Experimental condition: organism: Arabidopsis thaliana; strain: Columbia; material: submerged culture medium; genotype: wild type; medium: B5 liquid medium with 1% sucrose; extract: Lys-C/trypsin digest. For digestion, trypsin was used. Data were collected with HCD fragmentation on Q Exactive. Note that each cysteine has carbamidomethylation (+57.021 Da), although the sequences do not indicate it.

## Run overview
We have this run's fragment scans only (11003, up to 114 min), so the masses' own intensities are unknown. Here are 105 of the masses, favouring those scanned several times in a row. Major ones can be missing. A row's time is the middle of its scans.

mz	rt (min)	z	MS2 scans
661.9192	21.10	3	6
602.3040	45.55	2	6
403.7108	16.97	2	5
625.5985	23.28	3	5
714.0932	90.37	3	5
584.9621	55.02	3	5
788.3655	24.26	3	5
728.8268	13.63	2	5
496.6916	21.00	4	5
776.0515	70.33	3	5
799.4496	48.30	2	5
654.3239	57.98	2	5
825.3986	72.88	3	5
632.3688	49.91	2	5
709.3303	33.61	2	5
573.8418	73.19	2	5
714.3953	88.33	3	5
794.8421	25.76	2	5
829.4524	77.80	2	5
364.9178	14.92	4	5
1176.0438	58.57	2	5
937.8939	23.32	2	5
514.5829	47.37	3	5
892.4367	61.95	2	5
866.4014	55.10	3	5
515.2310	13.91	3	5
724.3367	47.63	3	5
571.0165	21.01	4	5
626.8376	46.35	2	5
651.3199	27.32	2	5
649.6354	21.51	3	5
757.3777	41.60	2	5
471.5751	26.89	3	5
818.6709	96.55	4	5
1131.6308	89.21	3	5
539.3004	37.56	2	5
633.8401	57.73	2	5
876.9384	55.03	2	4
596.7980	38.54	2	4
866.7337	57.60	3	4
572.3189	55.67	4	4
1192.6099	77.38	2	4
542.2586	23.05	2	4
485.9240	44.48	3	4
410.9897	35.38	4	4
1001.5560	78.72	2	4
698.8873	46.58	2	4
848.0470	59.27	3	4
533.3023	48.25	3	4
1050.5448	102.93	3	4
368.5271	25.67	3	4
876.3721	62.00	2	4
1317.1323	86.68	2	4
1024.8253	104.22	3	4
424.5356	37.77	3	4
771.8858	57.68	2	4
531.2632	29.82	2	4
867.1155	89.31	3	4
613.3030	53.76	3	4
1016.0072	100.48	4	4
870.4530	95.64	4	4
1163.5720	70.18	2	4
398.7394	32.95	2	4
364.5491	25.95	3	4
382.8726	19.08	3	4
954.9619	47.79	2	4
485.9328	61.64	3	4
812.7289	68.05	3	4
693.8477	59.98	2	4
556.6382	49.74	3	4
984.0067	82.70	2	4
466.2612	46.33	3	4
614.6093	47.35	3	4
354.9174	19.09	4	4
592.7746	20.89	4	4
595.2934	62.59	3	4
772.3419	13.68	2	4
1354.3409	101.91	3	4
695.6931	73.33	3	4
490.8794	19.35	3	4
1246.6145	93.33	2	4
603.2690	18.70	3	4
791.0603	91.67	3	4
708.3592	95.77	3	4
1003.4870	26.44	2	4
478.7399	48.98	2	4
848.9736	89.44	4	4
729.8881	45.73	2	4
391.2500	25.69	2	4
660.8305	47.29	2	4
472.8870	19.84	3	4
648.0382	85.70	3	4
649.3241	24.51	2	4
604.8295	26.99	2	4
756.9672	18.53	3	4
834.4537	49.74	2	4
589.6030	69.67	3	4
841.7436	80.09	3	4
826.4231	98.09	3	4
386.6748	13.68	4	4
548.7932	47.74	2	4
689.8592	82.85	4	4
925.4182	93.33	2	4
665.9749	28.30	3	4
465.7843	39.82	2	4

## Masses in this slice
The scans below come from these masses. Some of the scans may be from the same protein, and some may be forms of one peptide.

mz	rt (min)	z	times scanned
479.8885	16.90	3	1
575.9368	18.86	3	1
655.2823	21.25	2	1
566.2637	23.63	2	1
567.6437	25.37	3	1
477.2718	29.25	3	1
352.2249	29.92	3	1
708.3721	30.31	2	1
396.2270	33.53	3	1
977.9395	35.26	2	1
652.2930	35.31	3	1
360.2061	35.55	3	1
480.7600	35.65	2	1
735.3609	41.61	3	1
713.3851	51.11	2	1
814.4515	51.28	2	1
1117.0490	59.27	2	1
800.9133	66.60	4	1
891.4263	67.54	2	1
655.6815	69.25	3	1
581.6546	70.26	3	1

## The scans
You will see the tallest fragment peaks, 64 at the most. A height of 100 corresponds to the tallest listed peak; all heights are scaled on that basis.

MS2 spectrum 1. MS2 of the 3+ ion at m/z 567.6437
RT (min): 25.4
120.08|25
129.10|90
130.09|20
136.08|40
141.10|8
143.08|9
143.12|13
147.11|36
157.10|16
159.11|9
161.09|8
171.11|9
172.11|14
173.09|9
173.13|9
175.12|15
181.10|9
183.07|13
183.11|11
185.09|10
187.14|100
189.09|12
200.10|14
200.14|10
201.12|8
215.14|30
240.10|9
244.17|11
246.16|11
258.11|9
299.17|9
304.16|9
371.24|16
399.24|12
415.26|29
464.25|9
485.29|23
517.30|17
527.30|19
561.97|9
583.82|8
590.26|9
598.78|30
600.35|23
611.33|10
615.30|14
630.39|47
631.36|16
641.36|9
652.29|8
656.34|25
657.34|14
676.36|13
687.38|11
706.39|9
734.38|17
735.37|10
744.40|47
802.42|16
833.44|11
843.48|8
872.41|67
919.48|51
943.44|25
Putative peptide: RLEQETDAKIEQLK, confident
Protein: V-type proton ATPase subunit G2 (VHA-G2, O82629, Arabidopsis thaliana)
Explained peaks: y1 +K at 147.11, y4 +EQL at 517.30, y5 +I at 630.39, y7++ +AK at 415.26, b3 +RLE at 399.24, b4 +Q at 527.30, b5 +E at 656.34, b7 +TD at 872.41, b8 +A at 943.44, b11++ +KIE at 657.34, y1-H2O at 129.10, y1-NH3 at 130.09, b10-H2O++ at 583.82, a3 at 371.24, parent-NH3+++ at 561.97

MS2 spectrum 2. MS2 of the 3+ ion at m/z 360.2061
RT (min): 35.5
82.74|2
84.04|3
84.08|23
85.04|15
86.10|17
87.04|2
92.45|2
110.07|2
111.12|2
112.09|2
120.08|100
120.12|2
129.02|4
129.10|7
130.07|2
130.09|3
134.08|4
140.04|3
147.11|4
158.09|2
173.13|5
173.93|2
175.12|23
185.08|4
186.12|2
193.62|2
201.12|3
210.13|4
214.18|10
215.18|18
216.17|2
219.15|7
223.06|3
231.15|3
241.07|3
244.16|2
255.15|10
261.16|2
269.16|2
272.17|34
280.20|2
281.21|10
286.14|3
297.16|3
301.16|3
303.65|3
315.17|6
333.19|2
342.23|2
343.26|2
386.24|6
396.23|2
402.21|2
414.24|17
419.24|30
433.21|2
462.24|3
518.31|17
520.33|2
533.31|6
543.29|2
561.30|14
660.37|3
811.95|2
Putative peptide: KGEVFVFPR, confident
Protein: Germin-like protein subfamily 2 member 4 (GLP10, Q9M263, Arabidopsis thaliana)
Explained peaks: y1 +R at 175.12, y2 +P at 272.17, y3 +F at 419.24, y3++ at 210.13, y4 +V at 518.31, y5++ +F at 333.19, b2 +KG at 186.12, b3 +E at 315.17, b4 +V at 414.24, b5 +F at 561.30, b6 +V at 660.37, y1-NH3 at 158.09, y2-NH3 at 255.15, y3-NH3 at 402.21, b3-H2O at 297.16, b4-H2O at 396.23, a4 at 386.24, a5 at 533.31, internal GEV at 286.14, internal GEVF at 433.21, Imm-E-H2O at 84.04, Imm-K-NH3 at 84.08, Imm-R-NH3 at 112.09, Imm-F at 120.08

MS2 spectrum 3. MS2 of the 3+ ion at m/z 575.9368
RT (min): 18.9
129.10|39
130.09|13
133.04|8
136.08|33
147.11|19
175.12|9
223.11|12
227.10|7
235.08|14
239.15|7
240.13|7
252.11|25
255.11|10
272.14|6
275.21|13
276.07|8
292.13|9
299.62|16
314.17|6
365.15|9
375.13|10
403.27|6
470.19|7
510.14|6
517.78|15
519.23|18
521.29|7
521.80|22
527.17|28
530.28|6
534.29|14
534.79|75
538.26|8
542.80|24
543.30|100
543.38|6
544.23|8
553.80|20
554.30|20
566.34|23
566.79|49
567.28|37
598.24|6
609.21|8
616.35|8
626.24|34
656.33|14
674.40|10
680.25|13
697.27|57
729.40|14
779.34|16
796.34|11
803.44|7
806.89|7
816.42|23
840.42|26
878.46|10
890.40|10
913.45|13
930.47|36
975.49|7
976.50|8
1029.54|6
Putative peptide: NHCDVAVNSYYQKK, confident
Protein: Carbohydrate-binding X8 domain-containing protein (At1g26450, Q9FZD0, Arabidopsis thaliana) (or a close relative)
Explained peaks: y1 +K at 147.11, y2 +K at 275.21, y3 +Q at 403.27, y4 +Y at 566.34, y5 +Y at 729.40, y6 +S at 816.42, y7 +N at 930.47, y8 +V at 1029.54, b2 +NH at 252.11, b4 +CD at 527.17, b5 +V at 626.24, b6 +A at 697.27, b7 +V at 796.34, y1-H2O at 129.10, y1-NH3 at 130.09, y7-NH3 at 913.45, b2-NH3 at 235.08, b4-NH3 at 510.14, b5-NH3 at 609.21, b6-NH3 at 680.25, a5 at 598.24, internal NSY at 365.15, internal CDV at 375.13, Imm-C(cam) at 133.04, Imm-Y at 136.08

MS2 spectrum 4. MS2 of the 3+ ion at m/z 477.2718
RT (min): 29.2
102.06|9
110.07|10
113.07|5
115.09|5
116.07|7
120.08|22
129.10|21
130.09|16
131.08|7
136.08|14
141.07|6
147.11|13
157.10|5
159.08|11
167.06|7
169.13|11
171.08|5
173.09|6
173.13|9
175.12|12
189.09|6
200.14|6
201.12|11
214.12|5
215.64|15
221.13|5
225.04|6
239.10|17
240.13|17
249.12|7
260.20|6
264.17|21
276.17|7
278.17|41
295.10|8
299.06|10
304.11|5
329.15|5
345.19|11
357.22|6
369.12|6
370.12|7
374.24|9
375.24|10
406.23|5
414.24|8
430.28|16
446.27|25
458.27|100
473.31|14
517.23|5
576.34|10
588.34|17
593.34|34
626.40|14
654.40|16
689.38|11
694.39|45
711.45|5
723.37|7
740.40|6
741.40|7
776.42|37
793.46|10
Putative peptide: SRTIPVSTDVNIK, confident
Protein: Kunitz trypsin inhibitor 5 (KTI5, Q9LMU2, Arabidopsis thaliana)
Explained peaks: y1 +K at 147.11, y2 +I at 260.20, y3 +N at 374.24, y4 +V at 473.31, y5 +D at 588.34, y6 +T at 689.38, y7 +S at 776.42, b3 +SRT at 345.19, b4 +I at 458.27, b5++ +P at 278.17, b6 +V at 654.40, y1-H2O at 129.10, y1-NH3 at 130.09, y3-NH3 at 357.22, b4-NH3++ at 221.13, a4 at 430.28, a6 at 626.40, internal STD at 304.11, internal DVN at 329.15
Apparently also in the isolation window: GTVTFAVTR (2+), giving b2 at 159.08, y1 at 175.12, y2 at 276.17, y3 at 375.24, y4 at 446.27, y5 at 593.34, y6 at 694.39, y7 at 793.46

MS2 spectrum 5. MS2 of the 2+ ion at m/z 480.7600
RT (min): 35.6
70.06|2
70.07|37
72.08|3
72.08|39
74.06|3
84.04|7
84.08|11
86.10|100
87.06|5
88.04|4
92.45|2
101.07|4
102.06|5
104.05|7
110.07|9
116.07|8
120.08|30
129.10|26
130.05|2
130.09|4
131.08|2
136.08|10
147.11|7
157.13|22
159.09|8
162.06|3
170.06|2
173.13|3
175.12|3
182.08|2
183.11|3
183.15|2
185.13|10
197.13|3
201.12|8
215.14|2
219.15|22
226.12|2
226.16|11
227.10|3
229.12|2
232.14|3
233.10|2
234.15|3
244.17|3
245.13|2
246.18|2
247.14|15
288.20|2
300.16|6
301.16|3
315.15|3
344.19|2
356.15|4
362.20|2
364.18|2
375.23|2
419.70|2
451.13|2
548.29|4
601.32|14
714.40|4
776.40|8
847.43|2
Putative peptide: LADLWQSK, confident
Protein: HIPL1 protein (HIPL1, Q9SSG3, Arabidopsis thaliana)
Explained peaks: y1 +K at 147.11, y2 +S at 234.15, y3 +Q at 362.20, y4 +W at 548.29, y6 +DL at 776.40, y7 +A at 847.43, b2 +LA at 185.13, b3 +D at 300.16, y1-H2O at 129.10, y1-NH3 at 130.09, y3-H2O at 344.19, a2 at 157.13, Imm-Q-NH3 at 84.04, Imm-K-NH3 at 84.08, Imm-L/I at 86.10, Imm-D at 88.04, Imm-Q at 101.07, Imm-W at 159.09

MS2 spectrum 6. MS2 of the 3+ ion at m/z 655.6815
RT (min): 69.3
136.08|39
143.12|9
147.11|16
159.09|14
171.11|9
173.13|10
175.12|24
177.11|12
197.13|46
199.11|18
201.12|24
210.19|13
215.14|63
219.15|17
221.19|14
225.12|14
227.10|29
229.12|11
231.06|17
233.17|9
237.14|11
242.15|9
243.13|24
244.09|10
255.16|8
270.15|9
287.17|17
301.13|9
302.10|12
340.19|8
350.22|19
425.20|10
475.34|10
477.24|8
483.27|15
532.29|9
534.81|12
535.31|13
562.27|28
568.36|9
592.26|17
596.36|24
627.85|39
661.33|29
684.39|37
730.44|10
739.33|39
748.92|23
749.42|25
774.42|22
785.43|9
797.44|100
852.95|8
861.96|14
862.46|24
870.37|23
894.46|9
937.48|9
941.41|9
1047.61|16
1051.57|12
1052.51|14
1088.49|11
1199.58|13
Putative peptide: ELEPEIWAVGLRNPWR, probable
Protein: HIPL1 protein (HIPL1, Q9SSG3, Arabidopsis thaliana)
Explained peaks: y1 +R at 175.12, y9++ at 534.81, y10++ +W at 627.85, y11++ +I at 684.39, y12++ +E at 748.92, y13++ +P at 797.44, y14++ +E at 861.96, b2 +EL at 243.13, y9-NH3 at 1051.57, y14-H2O++ at 852.95, b2-H2O at 225.12, a2 at 215.14, internal LEP at 340.19, Imm-W at 159.09, y12++ isotope at 749.42, y14++ isotope at 862.46

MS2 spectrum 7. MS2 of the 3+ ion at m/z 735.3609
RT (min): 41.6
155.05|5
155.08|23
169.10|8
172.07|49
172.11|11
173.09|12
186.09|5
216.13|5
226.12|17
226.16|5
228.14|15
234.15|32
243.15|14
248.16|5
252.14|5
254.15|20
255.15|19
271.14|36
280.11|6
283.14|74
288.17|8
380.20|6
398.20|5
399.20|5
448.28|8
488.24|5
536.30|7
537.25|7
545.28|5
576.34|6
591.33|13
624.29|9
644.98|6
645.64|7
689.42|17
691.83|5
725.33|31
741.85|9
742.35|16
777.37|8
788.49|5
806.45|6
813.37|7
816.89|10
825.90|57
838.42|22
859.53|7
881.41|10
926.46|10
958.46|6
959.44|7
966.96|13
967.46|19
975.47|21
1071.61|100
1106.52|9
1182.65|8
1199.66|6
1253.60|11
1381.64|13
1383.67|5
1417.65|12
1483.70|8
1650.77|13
Putative peptide: ATVPGQPATGAFMHITSSTDSK, confident
Protein: Copper chaperone PCu(A)C (PSPTO_2609, Q882L7, Pseudomonas syringae)
Explained peaks: y2 +SK at 234.15, y5 +STD at 537.25, y6 +S at 624.29, y7 +T at 725.33, y8 +I at 838.42, y9 +H at 975.47, y9++ at 488.24, y10 +M at 1106.52, y11 +F at 1253.60, y13 +GA at 1381.64, y14++ +T at 741.85, y15++ +A at 777.37, y16 +P at 1650.77, y16++ at 825.90, y19++ +PGQ at 966.96, y19+++ at 644.98, b2 +AT at 173.09, y2-H2O at 216.13, y9-NH3 at 958.46, y16-H2O++ at 816.89, y17-NH3++ at 881.41, b2-H2O at 155.08, b3-H2O at 254.15, internal PGQ at 283.14, internal PGQP at 380.20, internal QPAT at 398.20, y19++ isotope at 967.46

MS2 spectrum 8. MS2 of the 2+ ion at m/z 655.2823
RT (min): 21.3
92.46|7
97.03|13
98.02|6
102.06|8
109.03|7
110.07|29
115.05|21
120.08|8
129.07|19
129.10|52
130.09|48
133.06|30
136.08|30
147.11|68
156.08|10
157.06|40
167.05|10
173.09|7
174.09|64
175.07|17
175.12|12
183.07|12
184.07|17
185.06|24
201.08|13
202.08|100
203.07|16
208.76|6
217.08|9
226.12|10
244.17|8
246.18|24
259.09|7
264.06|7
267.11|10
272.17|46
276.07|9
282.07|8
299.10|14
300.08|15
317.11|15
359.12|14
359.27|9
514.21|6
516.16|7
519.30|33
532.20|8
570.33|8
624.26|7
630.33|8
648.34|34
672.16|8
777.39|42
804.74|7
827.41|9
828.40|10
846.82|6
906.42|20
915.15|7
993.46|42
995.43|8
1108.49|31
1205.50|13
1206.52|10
Putative peptide: NSDSEEECLVK, confident
Protein: Phytosulfokines 1 (PSK1, Q9LMY9, Arabidopsis thaliana)
Explained peaks: y1 +K at 147.11, y2 +V at 246.18, y3 +L at 359.27, y4 +C at 519.30, y5 +E at 648.34, y6 +E at 777.39, y7 +E at 906.42, y8 +S at 993.46, y9 +D at 1108.49, b2 +NS at 202.08, b3 +D at 317.11, y1-H2O at 129.10, y1-NH3 at 130.09, y5-H2O at 630.33, b2-H2O at 184.07, b2-NH3 at 185.06, b3-H2O at 299.10, b3-NH3 at 300.08, b5-NH3 at 516.16, a2 at 174.09, internal SD-CO at 175.07, internal SD at 203.07, internal SE at 217.08, internal EE at 259.09, Imm-E at 102.06

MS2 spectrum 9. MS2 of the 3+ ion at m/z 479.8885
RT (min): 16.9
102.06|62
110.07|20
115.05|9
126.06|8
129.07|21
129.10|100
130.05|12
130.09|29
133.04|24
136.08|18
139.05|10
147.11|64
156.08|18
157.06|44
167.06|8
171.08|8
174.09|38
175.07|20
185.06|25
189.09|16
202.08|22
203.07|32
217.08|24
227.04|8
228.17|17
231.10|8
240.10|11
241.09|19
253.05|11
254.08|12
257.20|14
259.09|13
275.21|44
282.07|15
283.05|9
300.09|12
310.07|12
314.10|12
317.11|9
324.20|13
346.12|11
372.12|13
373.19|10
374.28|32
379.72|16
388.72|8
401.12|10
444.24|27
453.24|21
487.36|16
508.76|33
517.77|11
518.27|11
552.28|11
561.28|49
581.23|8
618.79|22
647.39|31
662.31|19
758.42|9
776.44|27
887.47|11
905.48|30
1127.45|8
Against scan 8, this peptide measures about 128.09 Da heavier. Recurring here: scan 8's b2, b3 and y1. Shifted by that mass: scan 8's y2 to 374.28 (y3 here), y3 to 487.36 (y4 here), y4 to 647.39 (y5 here), y5 to 776.44 (y6 here), y6 to 905.48 (y7 here).
Putative peptide: NSDSEEECLVKK, confident
Protein: Phytosulfokines 1 (PSK1, Q9LMY9, Arabidopsis thaliana)
Explained peaks: y1 +K at 147.11, y2 +K at 275.21, y3 +V at 374.28, y4 +L at 487.36, y5 +C at 647.39, y5++ at 324.20, y6 +E at 776.44, y6++ at 388.72, y7 +E at 905.48, y7++ at 453.24, y8++ +E at 517.77, y9++ +S at 561.28, y10++ +D at 618.79, y11++ +S at 662.31, b2 +NS at 202.08, b3 +D at 317.11, y1-H2O at 129.10, y1-NH3 at 130.09, y2-H2O at 257.20, y6-H2O at 758.42, y6-H2O++ at 379.72, y7-H2O at 887.47, y7-H2O++ at 444.24, y8-H2O++ at 508.76, y9-H2O++ at 552.28, b2-NH3 at 185.06, b3-NH3 at 300.09, a2 at 174.09, internal SD-CO at 175.07, internal SE-CO at 189.09, internal SD at 203.07, internal SE at 217.08, internal VK at 228.17, internal EE-CO at 231.10, internal EE at 259.09, internal SEE at 346.12, internal CLV at 373.19, Imm-E at 102.06, Imm-C(cam) at 133.04, y8++ isotope at 518.27

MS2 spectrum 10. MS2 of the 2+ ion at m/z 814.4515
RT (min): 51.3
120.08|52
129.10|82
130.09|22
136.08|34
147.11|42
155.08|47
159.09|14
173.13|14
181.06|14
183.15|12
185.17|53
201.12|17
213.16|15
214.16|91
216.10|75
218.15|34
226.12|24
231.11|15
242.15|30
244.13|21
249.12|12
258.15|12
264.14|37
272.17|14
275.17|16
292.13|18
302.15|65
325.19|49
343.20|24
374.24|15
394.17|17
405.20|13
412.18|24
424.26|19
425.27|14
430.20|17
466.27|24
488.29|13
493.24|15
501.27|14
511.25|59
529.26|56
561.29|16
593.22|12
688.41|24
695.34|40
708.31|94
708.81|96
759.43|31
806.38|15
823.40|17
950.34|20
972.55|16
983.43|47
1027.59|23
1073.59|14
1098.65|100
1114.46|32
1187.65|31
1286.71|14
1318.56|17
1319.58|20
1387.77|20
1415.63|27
Putative peptide: EGDKVPLTLIVEDAK with an M+1 precursor, probable
Protein: Copper chaperone PCu(A)C (PSPTO_2609, Q882L7, Pseudomonas syringae)
Explained peaks: y1 +K at 147.11, y2 +A at 218.15, y5 +VED at 561.29, y10 at 1098.65, b4 at 430.20, b5 +V at 529.26, y1-H2O at 129.10, y1-NH3 at 130.09, y2-NH3 at 201.12, b4-H2O at 412.18, b5-H2O at 511.25, a5 at 501.27

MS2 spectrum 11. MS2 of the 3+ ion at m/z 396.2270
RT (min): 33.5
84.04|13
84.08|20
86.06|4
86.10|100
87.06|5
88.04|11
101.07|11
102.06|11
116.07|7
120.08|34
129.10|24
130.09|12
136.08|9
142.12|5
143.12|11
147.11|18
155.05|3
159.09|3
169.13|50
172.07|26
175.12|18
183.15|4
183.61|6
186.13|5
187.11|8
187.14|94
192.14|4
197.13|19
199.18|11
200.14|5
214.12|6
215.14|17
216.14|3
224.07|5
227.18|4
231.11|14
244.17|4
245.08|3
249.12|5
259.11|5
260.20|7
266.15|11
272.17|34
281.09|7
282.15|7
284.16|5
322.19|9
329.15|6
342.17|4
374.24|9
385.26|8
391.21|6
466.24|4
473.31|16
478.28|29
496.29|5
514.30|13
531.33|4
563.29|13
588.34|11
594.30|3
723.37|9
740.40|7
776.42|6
Compared with scan 4, the neutral mass is about 243.13 Da lighter. Recurring here: that scan's y1, y2, y3, y4, y5 and y7. Shifted by that mass: scan 4's b4 to 215.14 (b2 here).
Putative peptide: TIPVSTDVNIK, confident
Protein: Kunitz trypsin inhibitor 5 (KTI5, Q9LMU2, Arabidopsis thaliana)
Explained peaks: y1 +K at 147.11, y2 +I at 260.20, y3 +N at 374.24, y4 +V at 473.31, y5 +D at 588.34, y7 +ST at 776.42, b2 +TI at 215.14, y1-H2O at 129.10, y1-NH3 at 130.09, b2-H2O at 197.13, a2 at 187.14, internal PVS-H2O at 266.15, internal PVS at 284.16, internal DVN at 329.15, Imm-K-NH3 at 84.08, Imm-L/I at 86.10, Imm-N at 87.06, Imm-D at 88.04

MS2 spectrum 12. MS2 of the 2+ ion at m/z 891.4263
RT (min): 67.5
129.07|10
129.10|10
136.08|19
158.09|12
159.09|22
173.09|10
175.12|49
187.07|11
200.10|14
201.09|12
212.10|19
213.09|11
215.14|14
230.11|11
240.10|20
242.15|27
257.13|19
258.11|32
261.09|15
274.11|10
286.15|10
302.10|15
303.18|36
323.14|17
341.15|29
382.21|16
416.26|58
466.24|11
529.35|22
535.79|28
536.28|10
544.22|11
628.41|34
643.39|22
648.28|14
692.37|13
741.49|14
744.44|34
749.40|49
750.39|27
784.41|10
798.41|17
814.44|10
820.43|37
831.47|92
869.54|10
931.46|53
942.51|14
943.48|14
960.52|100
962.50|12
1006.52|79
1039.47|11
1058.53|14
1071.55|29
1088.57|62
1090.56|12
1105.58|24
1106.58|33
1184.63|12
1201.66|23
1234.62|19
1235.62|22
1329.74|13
Putative peptide: unidentified
Some peaks fit a peptide that may have been co-isolated: MEGDLEVWAGPLSGYR (2+), giving y1 at 175.12, b2 at 261.09, y6 at 692.37, y8 at 820.43, y9 at 1006.52, y10 at 1105.58, y11 at 1234.62

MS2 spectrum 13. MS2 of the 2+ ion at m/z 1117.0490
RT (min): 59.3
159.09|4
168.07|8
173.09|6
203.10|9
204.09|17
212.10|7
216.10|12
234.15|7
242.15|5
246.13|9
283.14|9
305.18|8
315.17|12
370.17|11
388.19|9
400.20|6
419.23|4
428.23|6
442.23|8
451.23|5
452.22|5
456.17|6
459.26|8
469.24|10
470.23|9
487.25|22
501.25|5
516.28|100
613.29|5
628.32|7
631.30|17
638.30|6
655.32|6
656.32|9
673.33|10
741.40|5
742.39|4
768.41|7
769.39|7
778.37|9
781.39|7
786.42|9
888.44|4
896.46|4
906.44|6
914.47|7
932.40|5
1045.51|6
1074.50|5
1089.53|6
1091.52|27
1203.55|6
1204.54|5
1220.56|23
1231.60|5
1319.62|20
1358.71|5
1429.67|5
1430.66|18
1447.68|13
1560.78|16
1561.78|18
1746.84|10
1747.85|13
Putative peptide: ATTNVWLQVEGQQFDPNASK, confident
Protein: Glutathione S-transferase F8, chloroplastic (GSTF8, Q96266, Arabidopsis thaliana)
Explained peaks: y2 +SK at 234.15, y3 +A at 305.18, y4 +N at 419.23, y5 +P at 516.28, y6 +D at 631.30, y7 +F at 778.37, y8 +Q at 906.44, y10 +GQ at 1091.52, y11 +E at 1220.56, y12 +V at 1319.62, y13 +Q at 1447.68, y14 +L at 1560.78, y15 +W at 1746.84, b2 +AT at 173.09, b4 +TN at 388.19, b5 +V at 487.25, b6 +W at 673.33, b7 +L at 786.42, b8 +Q at 914.47, y6-H2O at 613.29, y10-NH3 at 1074.50, y13-H2O at 1429.67, y13-NH3 at 1430.66, b4-H2O at 370.17, b5-H2O at 469.24, b5-NH3 at 470.23, b6-H2O at 655.32, b6-NH3 at 656.32, b7-H2O at 768.41, b7-NH3 at 769.39, b8-H2O at 896.46, a5 at 459.26, internal TT at 203.10, internal PN at 212.10, internal TN at 216.10, internal LQ at 242.15, internal PNA at 283.14, internal TNV at 315.17, internal NVW at 400.20, internal WLQ at 428.23, Imm-W at 159.09, y14 isotope at 1561.78, y15 isotope at 1747.85

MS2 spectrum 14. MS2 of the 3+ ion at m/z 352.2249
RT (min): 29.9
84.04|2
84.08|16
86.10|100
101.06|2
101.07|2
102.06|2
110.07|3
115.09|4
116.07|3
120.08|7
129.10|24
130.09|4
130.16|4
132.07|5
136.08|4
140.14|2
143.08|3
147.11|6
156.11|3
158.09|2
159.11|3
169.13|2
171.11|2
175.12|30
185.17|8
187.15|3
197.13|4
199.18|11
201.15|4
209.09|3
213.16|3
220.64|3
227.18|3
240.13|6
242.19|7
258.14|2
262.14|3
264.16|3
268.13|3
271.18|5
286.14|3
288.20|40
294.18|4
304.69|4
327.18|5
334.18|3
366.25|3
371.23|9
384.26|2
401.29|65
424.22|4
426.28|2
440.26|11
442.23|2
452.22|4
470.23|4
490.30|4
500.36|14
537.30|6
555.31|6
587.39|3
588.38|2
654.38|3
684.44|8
Putative peptide: LKEPSVLLR, confident
Protein: V-type proton ATPase subunit E1 (VHA-E1, Q39258, Arabidopsis thaliana) (or a close relative)
Explained peaks: y1 +R at 175.12, y2 +L at 288.20, y3 +L at 401.29, y3++ at 201.15, y4 +V at 500.36, y5 +S at 587.39, y6 +P at 684.44, b2 +LK at 242.19, b3 +E at 371.23, b5 +PS at 555.31, b6 +V at 654.38, y1-NH3 at 158.09, y2-NH3 at 271.18, y3-NH3 at 384.26, b5-H2O at 537.30, internal VL-CO at 185.17, internal LL-CO at 199.18, internal VL at 213.16, internal LL at 227.18, internal KE-H2O at 240.13, internal KE at 258.14, internal KEPS at 442.23, Imm-E-H2O at 84.04, Imm-K-NH3 at 84.08, Imm-L/I at 86.10, Imm-E at 102.06

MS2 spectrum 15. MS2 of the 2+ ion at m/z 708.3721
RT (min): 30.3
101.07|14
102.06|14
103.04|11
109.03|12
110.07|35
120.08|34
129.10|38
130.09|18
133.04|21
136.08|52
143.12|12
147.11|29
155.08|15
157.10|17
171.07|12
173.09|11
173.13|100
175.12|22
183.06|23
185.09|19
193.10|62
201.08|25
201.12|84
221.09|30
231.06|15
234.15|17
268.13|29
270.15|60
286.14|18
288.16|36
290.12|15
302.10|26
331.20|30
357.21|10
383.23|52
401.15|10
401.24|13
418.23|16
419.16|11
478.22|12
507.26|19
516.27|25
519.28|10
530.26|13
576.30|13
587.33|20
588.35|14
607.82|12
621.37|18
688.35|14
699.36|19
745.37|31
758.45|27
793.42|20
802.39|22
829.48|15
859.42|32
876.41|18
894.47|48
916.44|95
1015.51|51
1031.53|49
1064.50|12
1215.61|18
Putative peptide: SISIVGGPEGTSPSK, confident
Protein: PITH domain-containing protein (At2g25950, A0A178VUE6, Arabidopsis thaliana)
Explained peaks: y1 +K at 147.11, y2 +S at 234.15, y3 +P at 331.20, y4 +S at 418.23, y5 +T at 519.28, y6 +G at 576.30, y8 +PE at 802.39, y9 +G at 859.42, y10 +G at 916.44, y11 +V at 1015.51, b2 +SI at 201.12, b3 +S at 288.16, b4 +I at 401.24, y1-H2O at 129.10, y1-NH3 at 130.09, b3-H2O at 270.15, b4-H2O at 383.23, a2 at 173.13, internal GP at 155.08, internal VG at 157.10, internal SP at 185.09, internal TSP-H2O at 268.13, internal TSP at 286.14, internal SIVG at 357.21, Imm-E at 102.06
Apparently also in the isolation window: GYESTMGPIDESK (2+), giving b2 at 221.09, y4 at 478.22, y6 at 688.35, y7 at 745.37, y8 at 876.41, y10 at 1064.50

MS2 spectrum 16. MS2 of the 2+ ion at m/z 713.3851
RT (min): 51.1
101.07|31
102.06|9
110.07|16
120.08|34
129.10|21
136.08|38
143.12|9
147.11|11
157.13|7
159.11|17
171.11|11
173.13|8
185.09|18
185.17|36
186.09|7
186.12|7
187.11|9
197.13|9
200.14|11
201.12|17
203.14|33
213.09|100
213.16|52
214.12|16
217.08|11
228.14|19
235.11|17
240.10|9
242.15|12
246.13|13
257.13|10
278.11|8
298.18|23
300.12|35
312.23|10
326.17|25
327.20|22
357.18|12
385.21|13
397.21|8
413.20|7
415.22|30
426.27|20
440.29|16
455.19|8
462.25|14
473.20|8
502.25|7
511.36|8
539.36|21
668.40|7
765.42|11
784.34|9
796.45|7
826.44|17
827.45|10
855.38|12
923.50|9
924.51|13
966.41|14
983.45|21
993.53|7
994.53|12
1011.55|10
Putative peptide: no peptide assigned

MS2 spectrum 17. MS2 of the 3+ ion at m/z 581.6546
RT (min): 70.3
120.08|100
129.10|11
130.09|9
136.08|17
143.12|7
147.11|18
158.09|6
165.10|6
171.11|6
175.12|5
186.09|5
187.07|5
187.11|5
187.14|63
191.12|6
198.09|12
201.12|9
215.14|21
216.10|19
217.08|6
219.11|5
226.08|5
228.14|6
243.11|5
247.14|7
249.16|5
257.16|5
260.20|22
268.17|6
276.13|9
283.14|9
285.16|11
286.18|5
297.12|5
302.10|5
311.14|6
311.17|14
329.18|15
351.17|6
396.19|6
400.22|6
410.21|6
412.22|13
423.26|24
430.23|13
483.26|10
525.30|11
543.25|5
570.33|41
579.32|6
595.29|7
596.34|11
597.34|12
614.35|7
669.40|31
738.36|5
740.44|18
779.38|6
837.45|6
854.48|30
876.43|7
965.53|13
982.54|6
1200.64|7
Putative peptide: TLNTIAFQNAVFYLK, confident
Protein: hypothetical protein (AXX17_At3g17720, A0A384KE43, Arabidopsis thaliana)
Explained peaks: y1 +K at 147.11, y2 +L at 260.20, y3 +Y at 423.26, y4 +F at 570.33, y5 +V at 669.40, y6 +A at 740.44, y7 +N at 854.48, y8 +Q at 982.54, y10 +AF at 1200.64, b2 +TL at 215.14, b3 +N at 329.18, b4 +T at 430.23, b6 +IA at 614.35, y1-H2O at 129.10, y1-NH3 at 130.09, y7-NH3 at 837.45, y8-NH3++ at 483.26, b3-H2O at 311.17, b4-H2O at 412.22, b5-H2O at 525.30, b6-H2O at 596.34, a2 at 187.14, internal AV-CO at 143.12, internal NA-CO at 158.09, internal AV at 171.11, internal NA at 186.09, internal AF-CO at 191.12, internal NT-H2O at 198.09, internal NT at 216.10, internal AF at 219.11, internal LN at 228.14, internal QN at 243.11, internal VF at 247.14, internal TIA-H2O at 268.17, internal FQ at 276.13, internal FY-CO at 283.14, internal NAV at 285.16, internal TIA at 286.18, internal FY at 311.14, internal NTIA at 400.22, internal VFY at 410.21, Imm-F at 120.08, Imm-Y at 136.08

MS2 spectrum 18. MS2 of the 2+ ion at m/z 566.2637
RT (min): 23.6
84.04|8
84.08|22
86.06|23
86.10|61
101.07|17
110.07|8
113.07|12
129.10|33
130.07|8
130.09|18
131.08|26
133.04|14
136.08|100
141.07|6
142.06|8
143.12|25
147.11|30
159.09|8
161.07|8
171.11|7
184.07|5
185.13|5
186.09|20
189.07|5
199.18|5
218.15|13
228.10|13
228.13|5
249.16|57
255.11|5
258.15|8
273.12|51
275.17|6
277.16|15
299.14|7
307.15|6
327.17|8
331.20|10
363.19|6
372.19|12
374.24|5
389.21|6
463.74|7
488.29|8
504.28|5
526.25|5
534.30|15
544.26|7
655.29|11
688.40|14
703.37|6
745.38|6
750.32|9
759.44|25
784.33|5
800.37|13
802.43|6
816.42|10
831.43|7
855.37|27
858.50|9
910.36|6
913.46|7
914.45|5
Putative peptide: YLAEEYSEK, confident
Protein: Glutathione S-transferase F8, chloroplastic (GSTF8, Q96266, Arabidopsis thaliana)
Explained peaks: y1 +K at 147.11, y3 +SE at 363.19, y4 +Y at 526.25, y5 +E at 655.29, y6 +E at 784.33, y7 +A at 855.37, b2 +YL at 277.16, y1-H2O at 129.10, y1-NH3 at 130.09, y2-H2O at 258.15, a2 at 249.16, Imm-E-H2O at 84.04, Imm-K-NH3 at 84.08, Imm-L/I at 86.10, Imm-Y at 136.08

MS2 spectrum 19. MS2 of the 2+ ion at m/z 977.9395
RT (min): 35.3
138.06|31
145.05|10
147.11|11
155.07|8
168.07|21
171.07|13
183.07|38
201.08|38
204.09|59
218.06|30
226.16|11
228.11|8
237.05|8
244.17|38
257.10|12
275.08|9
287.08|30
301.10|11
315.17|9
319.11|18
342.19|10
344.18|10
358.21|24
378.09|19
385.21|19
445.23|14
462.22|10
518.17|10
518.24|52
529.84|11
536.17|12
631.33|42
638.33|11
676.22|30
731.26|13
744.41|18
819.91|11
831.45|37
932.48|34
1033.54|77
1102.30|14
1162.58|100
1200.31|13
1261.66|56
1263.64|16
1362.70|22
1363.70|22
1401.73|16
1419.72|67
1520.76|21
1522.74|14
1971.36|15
Putative peptide: GCCGTGTVETTSLLCNPK, confident
Protein: GDSL esterase/lipase APG (APG, Q9LU14, Arabidopsis thaliana)
Explained peaks: y1 +K at 147.11, y2 +P at 244.17, y3 +N at 358.21, y4 +C at 518.24, y5 +L at 631.33, y6 +L at 744.41, y7 +S at 831.45, y8 +T at 932.48, y9 +T at 1033.54, y10 +E at 1162.58, y11 +V at 1261.66, y12 +T at 1362.70, y13 +G at 1419.72, b2 +GC at 218.06, b3 +C at 378.09, b5 +GT at 536.17, y2-H2O at 226.16, b7-H2O at 676.22, internal CN at 275.08, internal CGT-H2O at 301.10, internal CGT at 319.11, y12 isotope at 1363.70

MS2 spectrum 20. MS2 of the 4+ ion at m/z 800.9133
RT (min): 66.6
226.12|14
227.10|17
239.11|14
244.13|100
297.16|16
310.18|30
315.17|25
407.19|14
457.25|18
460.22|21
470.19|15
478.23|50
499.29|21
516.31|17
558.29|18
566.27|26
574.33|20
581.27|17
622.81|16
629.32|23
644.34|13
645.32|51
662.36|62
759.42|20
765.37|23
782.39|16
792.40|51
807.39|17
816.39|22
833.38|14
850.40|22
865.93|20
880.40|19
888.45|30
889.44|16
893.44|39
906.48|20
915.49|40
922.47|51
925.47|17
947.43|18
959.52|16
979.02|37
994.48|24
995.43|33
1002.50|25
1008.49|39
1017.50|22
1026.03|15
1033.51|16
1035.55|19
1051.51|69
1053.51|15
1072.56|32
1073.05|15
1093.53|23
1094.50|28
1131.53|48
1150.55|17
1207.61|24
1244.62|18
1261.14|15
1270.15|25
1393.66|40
Putative peptide: ALADKYPEENLLLVTHGEGVGTTFSTFYK, confident
Protein: Phosphoglycerate mutase family protein (At3g60450, A0A1I9LN21, Arabidopsis thaliana)
Explained peaks: y2 +YK at 310.18, y3 +F at 457.25, y4 +T at 558.29, y5 +S at 645.32, y6 +F at 792.40, y7 +T at 893.44, y8 +T at 994.48, y9 +G at 1051.51, y11 +GV at 1207.61, y13 +GE at 1393.66, y15++ +TH at 816.39, y16++ +V at 865.93, y17++ +L at 922.47, y18++ +L at 979.02, y19++ +L at 1035.55, y23++ at 1270.15, b5 at 499.29, b6 +Y at 662.36, b8 +PE at 888.45, b9 +E at 1017.50, b10 +N at 1131.53, b10++ at 566.27, b11 +L at 1244.62, b11++ at 622.81, b19++ at 1026.03, y9-H2O at 1033.51, y15-H2O++ at 807.39, y23-H2O++ at 1261.14, b6-H2O at 644.34, internal PE at 227.10, internal TH at 239.11, internal DK at 244.13, internal ADK at 315.17, internal DKY at 407.19, internal PEEN at 470.19, internal ADKY at 478.23

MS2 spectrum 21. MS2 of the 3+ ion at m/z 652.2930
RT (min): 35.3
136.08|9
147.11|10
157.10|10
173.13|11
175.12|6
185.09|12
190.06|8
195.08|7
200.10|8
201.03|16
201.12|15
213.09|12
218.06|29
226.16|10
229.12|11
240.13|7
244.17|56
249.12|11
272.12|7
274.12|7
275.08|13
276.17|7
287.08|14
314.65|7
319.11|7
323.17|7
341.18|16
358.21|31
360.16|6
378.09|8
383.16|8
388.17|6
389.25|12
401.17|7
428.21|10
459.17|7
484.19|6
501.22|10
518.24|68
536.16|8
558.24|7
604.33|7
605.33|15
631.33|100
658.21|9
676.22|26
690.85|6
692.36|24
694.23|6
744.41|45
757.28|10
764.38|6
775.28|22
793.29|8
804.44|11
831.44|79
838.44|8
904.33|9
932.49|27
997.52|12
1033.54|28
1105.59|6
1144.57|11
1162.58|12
The same neutral mass as scan 19, in a different charge state and at about the same time. Recurring here: scan 19's y3, y4, y5, y6, y7, y8, y9 and y10.
Putative peptide: GCCGTGTVETTSLLCNPK, confident
Protein: GDSL esterase/lipase APG (APG, Q9LU14, Arabidopsis thaliana)
Explained peaks: y1 +K at 147.11, y2 +P at 244.17, y3 +N at 358.21, y4 +C at 518.24, y5 +L at 631.33, y6 +L at 744.41, y7 +S at 831.44, y8 +T at 932.49, y9 +T at 1033.54, y10 +E at 1162.58, b2 +GC at 218.06, b3 +C at 378.09, b5 +GT at 536.16, b7 +GT at 694.23, b8 +V at 793.29, y2-H2O at 226.16, y3-NH3 at 341.18, y4-NH3 at 501.22, y10-H2O at 1144.57, b7-H2O at 676.22, b8-H2O at 775.28, b9-H2O at 904.33, a2 at 190.06, internal TV-CO at 173.13, internal TV at 201.12, internal VE at 229.12, internal LC at 274.12, internal CN at 275.08, internal CGT at 319.11, internal LCN at 388.17

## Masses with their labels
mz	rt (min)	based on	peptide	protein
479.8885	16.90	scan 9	NSDSEEECLVKK	PSK1
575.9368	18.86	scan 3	NHCDVAVNSYYQKK	At1g26450 (or a close relative)
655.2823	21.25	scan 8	NSDSEEECLVK	PSK1
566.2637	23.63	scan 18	YLAEEYSEK	GSTF8
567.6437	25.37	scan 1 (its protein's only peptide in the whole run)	RLEQETDAKIEQLK	VHA-G2 (rests on one peptide)
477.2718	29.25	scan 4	SRTIPVSTDVNIK	KTI5
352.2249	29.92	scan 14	LKEPSVLLR	VHA-E1 (or a close relative)
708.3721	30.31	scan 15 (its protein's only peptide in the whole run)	SISIVGGPEGTSPSK	PITH domain-containing protein (A0A178VUE6) (rests on one peptide)
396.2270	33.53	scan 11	TIPVSTDVNIK	KTI5
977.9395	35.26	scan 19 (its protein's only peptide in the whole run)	GCCGTGTVETTSLLCNPK	APG (rests on one peptide)
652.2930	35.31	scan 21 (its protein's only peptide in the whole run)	GCCGTGTVETTSLLCNPK	APG (rests on one peptide)
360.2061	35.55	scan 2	KGEVFVFPR	GLP10
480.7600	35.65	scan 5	LADLWQSK	HIPL1
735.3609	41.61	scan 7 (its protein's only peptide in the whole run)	ATVPGQPATGAFMHITSSTDSK	Copper chaperone PCu(A)C (Q882L7) (rests on one peptide)
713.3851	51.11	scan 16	unknown	-
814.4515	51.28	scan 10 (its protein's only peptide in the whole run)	EGDKVPLTLIVEDAK with an M+1 precursor	Copper chaperone PCu(A)C (Q882L7) (rests on one peptide)
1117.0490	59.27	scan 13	ATTNVWLQVEGQQFDPNASK	GSTF8
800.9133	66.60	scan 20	ALADKYPEENLLLVTHGEGVGTTFSTFYK	Phosphoglycerate mutase family protein (A0A1I9LN21)
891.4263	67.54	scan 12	unknown	-
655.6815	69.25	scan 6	ELEPEIWAVGLRNPWR	HIPL1
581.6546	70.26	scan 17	TLNTIAFQNAVFYLK	hypothetical protein (A0A384KE43)

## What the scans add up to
- Scans 4 and 11: 2 peptides of Kunitz trypsin inhibitor 5 (KTI5, Q9LMU2, Arabidopsis thaliana). These scans cover residues 91-103 of its 196 residues.
- Scans 5 and 6: 2 peptides of HIPL1 protein (HIPL1, Q9SSG3, Arabidopsis thaliana). These scans cover residues 155-162 and 443-458 of its 695 residues.
- Scans 7 and 10: 2 peptides of Copper chaperone PCu(A)C (PSPTO_2609, Q882L7, Pseudomonas syringae). These scans cover residues 38-59 and 119-133 of its 162 residues.
- Scans 8 and 9: 2 peptides of Phytosulfokines 1 (PSK1, Q9LMY9, Arabidopsis thaliana). These scans cover residues 58-69 of its 87 residues.
- Scans 13 and 18: 2 peptides of Glutathione S-transferase F8, chloroplastic (GSTF8, Q96266, Arabidopsis thaliana). These scans cover residues 122-130 and 144-163 of its 263 residues.